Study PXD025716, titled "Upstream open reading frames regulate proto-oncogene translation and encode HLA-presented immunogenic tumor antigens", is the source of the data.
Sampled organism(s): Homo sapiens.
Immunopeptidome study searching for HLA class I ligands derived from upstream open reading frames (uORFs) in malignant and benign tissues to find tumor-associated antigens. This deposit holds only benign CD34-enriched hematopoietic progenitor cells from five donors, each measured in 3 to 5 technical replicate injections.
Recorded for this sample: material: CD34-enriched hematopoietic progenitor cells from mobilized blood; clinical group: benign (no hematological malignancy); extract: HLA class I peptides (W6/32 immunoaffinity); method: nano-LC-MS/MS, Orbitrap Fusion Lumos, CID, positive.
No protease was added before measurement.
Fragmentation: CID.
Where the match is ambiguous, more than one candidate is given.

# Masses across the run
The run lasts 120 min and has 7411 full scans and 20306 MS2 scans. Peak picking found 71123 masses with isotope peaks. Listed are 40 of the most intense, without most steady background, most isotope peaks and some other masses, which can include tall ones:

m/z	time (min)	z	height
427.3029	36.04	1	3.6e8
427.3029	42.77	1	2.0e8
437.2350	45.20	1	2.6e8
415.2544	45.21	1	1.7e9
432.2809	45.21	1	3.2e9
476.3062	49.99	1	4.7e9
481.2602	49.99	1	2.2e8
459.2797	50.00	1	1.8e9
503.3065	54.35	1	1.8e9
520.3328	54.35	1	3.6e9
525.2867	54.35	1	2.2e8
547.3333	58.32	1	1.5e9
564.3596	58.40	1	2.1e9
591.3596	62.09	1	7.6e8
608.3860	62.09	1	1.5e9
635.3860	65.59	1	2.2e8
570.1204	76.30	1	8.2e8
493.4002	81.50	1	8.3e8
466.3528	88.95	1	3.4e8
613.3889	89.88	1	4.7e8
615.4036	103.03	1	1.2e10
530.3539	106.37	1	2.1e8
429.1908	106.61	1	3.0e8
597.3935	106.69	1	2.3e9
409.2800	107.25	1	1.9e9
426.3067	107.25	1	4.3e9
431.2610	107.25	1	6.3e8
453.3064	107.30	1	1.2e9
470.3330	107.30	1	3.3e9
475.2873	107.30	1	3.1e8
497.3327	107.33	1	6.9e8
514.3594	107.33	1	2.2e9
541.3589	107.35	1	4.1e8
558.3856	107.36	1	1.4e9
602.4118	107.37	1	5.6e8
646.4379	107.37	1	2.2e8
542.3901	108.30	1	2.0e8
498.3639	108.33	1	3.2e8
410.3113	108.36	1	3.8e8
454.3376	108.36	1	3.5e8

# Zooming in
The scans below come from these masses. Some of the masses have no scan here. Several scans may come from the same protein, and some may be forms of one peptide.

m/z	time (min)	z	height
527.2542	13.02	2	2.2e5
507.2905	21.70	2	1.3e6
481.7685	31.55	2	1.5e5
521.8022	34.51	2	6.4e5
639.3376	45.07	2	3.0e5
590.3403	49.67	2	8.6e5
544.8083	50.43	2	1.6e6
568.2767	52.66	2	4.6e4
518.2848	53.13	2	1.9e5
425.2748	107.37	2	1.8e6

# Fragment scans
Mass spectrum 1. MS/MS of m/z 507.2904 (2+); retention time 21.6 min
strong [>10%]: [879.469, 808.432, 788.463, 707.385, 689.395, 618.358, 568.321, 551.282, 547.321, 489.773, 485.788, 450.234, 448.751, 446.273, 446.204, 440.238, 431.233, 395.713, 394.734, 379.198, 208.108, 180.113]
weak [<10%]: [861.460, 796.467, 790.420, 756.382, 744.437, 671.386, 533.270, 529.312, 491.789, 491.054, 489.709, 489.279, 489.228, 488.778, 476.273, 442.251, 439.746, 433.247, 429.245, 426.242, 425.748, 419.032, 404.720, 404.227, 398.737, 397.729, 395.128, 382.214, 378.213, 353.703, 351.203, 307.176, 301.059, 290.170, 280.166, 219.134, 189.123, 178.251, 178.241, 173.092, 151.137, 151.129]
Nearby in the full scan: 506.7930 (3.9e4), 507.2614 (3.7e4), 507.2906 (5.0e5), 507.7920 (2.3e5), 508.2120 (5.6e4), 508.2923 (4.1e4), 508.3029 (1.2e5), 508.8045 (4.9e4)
Explained peaks: y2 +AV (189.123), y3 +T (290.170), y4 +R (446.273), y5 +T (547.321), y6 +A (618.358), y7 +A (689.395), y8 +V (788.463), y8(2+) (394.734), b9(2+) (448.751), y4-NH3 (429.245), y5-H2O (529.312), y7-H2O (671.386), b2-H2O (208.108), b3-H2O (307.176), b4-H2O (378.213), b4-NH3 (379.198), b5-NH3 (450.234), b6-NH3 (551.282), b7-NH3 (707.385), b7-H2O(2+) (353.703), b8-NH3 (808.432), b8-H2O(2+) (404.227), b8-NH3(2+) (404.720), b9-NH3 (879.469), b9-H2O(2+) (439.746), b9-NH3(2+) (440.238), int(AT) (173.092)
Peptide: QPVAATRTAV
Certainty: 99%
From: Myeloperoxidase (MPO, P05164)

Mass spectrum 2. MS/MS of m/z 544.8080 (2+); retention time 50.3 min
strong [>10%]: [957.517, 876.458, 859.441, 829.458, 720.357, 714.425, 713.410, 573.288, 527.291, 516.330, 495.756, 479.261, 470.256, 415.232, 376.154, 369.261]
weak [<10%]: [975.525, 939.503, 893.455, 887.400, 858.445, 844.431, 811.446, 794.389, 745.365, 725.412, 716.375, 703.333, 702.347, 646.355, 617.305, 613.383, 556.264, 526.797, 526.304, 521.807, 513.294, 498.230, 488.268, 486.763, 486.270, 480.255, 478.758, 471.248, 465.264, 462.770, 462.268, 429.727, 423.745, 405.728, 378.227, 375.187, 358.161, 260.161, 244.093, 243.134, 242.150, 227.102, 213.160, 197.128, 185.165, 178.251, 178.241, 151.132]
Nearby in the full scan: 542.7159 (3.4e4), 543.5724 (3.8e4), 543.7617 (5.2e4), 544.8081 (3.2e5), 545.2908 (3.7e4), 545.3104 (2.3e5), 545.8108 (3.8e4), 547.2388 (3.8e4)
Explained peaks: y2 +QL (260.161), y3 +D (375.187), y5 +PT (573.288), y6 +F (720.357), y7 +R (876.458), y8 +V (975.525), y8(2+) (488.268), b2 +IV (213.160), b3 +R (369.261), b4 +F (516.330), b5 +P (613.383), b6 +T (714.425), b7 +D (829.458), b7(2+) (415.232), b8 +Q (957.517), b8(2+) (479.261), y2-H2O (242.150), y2-NH3 (243.134), y3-NH3 (358.161), y5-NH3 (556.264), y6-H2O (702.347), y6-NH3 (703.333), y7-H2O (858.445), y7-H2O(2+) (429.727), b7-H2O (811.446), b8-H2O (939.503), b8-H2O(2+) (470.256), a2 (185.165), int(DQ) (244.093)
Peptide: IVRFPTDQL
Certainty: 99%
From: Myeloperoxidase (MPO, P05164)

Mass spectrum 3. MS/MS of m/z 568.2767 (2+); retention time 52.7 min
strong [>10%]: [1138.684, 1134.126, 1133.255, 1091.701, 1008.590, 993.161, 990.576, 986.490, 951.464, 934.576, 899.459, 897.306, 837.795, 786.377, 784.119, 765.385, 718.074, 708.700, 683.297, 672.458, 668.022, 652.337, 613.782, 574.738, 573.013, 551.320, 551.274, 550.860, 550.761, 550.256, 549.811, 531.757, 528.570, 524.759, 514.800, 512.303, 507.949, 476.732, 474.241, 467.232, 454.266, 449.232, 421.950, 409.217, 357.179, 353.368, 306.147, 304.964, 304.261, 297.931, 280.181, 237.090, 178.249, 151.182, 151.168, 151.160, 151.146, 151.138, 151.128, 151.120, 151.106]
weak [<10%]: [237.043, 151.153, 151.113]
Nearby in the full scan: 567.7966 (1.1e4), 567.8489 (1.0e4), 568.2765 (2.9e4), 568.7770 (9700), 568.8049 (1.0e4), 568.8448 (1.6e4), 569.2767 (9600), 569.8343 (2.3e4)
Explained peaks: y2 +SM (237.090), y7 (765.385), y8 +W (951.464), y9(2+) +P (524.759), b7 (786.377), b8 +L (899.459), b9 +S (986.490), y8-H2O(2+) (467.232)
Peptide: SPWDKATLSM
Certainty: 90%
From: Protein CASP (CUX1, Q13948)

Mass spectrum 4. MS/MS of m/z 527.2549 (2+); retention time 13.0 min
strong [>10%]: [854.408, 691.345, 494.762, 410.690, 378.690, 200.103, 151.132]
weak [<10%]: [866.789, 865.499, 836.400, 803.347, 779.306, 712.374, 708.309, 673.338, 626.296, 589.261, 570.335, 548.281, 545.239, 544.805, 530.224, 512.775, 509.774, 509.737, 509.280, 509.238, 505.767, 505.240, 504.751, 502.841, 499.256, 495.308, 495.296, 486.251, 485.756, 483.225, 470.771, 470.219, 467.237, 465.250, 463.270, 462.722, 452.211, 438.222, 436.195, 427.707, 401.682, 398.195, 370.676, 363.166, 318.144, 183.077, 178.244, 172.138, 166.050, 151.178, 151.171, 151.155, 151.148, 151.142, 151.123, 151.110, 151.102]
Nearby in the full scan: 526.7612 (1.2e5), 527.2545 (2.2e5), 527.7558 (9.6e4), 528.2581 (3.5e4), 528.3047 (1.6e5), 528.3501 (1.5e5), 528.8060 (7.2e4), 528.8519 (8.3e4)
Explained peaks: y4 (465.250), y6 +PE (691.345), y7 +Y (854.408), y7(2+) (427.707), b2 +AQ (200.103), b3 +Y (363.166), b5 +PE (589.261), b7 +SC (779.306), y6-H2O (673.338), y7-H2O (836.400), y8-NH3(2+) (483.225), b2-NH3 (183.077), int(PESCK) (545.239)
Peptide: AQYPESCKK
Certainty: 98%
From: Zinc finger and SCAN domain-containing protein 18 (ZSCAN18, Q8TBC5)

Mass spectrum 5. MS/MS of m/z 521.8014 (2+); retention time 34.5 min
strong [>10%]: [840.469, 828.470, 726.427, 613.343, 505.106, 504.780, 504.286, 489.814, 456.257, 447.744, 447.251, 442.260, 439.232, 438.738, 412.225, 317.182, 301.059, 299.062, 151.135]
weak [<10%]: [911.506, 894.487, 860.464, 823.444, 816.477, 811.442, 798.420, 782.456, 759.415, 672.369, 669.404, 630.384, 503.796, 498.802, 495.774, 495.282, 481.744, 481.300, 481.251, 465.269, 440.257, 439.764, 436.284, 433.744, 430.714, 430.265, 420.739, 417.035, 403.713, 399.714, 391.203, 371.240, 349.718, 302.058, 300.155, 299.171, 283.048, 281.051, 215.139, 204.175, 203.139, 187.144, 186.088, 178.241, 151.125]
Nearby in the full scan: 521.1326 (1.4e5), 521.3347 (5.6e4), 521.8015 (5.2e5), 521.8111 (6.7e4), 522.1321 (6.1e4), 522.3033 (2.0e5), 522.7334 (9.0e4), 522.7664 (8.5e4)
Explained peaks: y2 +AL (203.139), y3 +N (317.182), y4 +I (430.265), y6 +NQ (672.369), y7 +R (828.470), b2 +TI (215.139), b3 +R (371.240), b5 +NQ (613.343), b6 +I (726.427), b7 +N (840.469), b7(2+) (420.739), b8 +A (911.506), b8(2+) (456.257), y3-H2O (299.171), y3-NH3 (300.155), y7-NH3 (811.442), b7-NH3 (823.444), b7-NH3(2+) (412.225), b8-NH3 (894.487), b8-H2O(2+) (447.251), b8-NH3(2+) (447.744), a2 (187.144), int(NA) (186.088)
Peptide: TIRNQINAL
Certainty: 99%
From: Myeloperoxidase (MPO, P05164)

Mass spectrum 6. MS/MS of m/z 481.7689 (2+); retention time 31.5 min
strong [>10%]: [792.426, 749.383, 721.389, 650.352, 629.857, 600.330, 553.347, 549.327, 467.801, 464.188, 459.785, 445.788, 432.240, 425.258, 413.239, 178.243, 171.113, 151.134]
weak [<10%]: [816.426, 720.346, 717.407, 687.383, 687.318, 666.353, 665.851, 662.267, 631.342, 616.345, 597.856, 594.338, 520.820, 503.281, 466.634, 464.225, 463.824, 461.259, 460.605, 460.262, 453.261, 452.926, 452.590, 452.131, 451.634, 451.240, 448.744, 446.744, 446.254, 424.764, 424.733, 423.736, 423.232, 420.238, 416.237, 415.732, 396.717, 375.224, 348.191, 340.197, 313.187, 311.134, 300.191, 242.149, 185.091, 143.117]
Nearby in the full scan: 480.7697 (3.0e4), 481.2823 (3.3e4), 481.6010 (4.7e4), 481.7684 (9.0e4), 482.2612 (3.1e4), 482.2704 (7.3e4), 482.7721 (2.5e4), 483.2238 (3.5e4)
Explained peaks: y3 +VEK (375.224), y4 +Q (503.281), y5 +F (650.352), y6 +A (721.389), y7 +A (792.426), y7(2+) (396.717), y8(2+) +V (446.254), b2 +AV (171.113), b3 +A (242.149), b4 +A (313.187), b7 +FQV (687.383), b8 +E (816.426), a2 (143.117)
Peptide: AVAAFQVEK
Certainty: 99%
From: Diacylglycerol O-acyltransferase 1 (DGAT1, O75907)

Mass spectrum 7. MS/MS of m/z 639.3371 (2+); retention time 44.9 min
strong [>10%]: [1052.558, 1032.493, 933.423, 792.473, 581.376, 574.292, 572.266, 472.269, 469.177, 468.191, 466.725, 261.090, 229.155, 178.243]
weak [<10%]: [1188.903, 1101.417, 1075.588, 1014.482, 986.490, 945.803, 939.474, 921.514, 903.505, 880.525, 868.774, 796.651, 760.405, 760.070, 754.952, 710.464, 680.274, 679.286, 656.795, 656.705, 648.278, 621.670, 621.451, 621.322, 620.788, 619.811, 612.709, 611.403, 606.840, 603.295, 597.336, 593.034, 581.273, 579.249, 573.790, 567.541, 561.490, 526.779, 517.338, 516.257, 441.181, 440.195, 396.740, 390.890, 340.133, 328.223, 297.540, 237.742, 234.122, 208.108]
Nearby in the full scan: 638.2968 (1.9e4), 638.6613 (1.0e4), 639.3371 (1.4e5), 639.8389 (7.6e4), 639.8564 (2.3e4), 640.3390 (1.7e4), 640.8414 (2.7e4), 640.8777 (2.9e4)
Explained peaks: y2 +PL (229.155), y3 +V (328.223), y5 +PR (581.376), y7 +PN (792.473), y7(2+) (396.740), y8 +E (921.514), y9 +M (1052.558), y9(2+) (526.779), b10(2+) (573.790), y8-H2O (903.505), b2-H2O (208.108), b3-NH3 (340.133), b4-H2O (468.191), b4-NH3 (469.177), b6-H2O (679.286), b6-NH3 (680.274), b8-NH3 (933.423), b8-H2O(2+) (466.725), b9-NH3 (1032.493), b9-H2O(2+) (516.257), int(ME) (261.090)
Peptide: QPMEPNPRVPL
Certainty: 99%
From: Myeloperoxidase (MPO, P05164)

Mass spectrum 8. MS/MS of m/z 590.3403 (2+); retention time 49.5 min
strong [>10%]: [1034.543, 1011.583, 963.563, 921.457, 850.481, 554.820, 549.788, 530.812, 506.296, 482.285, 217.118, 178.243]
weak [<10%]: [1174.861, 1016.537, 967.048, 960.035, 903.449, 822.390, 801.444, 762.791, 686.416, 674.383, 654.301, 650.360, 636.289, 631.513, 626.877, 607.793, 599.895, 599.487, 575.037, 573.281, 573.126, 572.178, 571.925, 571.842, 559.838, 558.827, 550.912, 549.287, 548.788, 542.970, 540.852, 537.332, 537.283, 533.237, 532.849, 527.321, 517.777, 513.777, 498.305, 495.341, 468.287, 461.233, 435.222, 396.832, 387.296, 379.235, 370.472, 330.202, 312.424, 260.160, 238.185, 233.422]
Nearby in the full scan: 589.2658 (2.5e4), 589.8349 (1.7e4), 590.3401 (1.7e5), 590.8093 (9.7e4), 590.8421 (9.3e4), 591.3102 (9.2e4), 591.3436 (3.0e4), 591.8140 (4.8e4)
Explained peaks: y2 +PT (217.118), y3 +L (330.202), y6 +RSI (686.416), y7 +D (801.444), y9 +PI (1011.583), y9(2+) (506.296), y10(2+) +P (554.820), b4 (379.235), b6 +DR (650.360), b8 +SI (850.481), b9 +L (963.563), b9(2+) (482.285), b10(2+) +P (530.812)
Peptide: APPIDRSILPT
Certainty: 99%
From: Eukaryotic translation initiation factor 4B (EIF4B, P23588)

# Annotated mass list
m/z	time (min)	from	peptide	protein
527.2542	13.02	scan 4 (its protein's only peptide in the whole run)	AQYPESCKK	ZSCAN18 (rests on one peptide)
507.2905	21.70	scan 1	QPVAATRTAV	MPO
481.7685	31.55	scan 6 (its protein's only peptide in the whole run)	AVAAFQVEK	DGAT1 (rests on one peptide)
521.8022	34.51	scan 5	TIRNQINAL	MPO
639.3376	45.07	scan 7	QPMEPNPRVPL	MPO
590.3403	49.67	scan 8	APPIDRSILPT	EIF4B
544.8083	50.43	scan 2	IVRFPTDQL	MPO
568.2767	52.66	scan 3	SPWDKATLSM	CUX1
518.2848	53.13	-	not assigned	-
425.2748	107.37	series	likely an ethoxylated polymer, in a series with steps of C2H4O	-

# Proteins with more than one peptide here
- Scans 1, 2, 5 and 7: 4 peptides of Myeloperoxidase (MPO, P05164). These scans cover residues 104-113, 234-242, 325-333 and 517-527 of its 745 residues.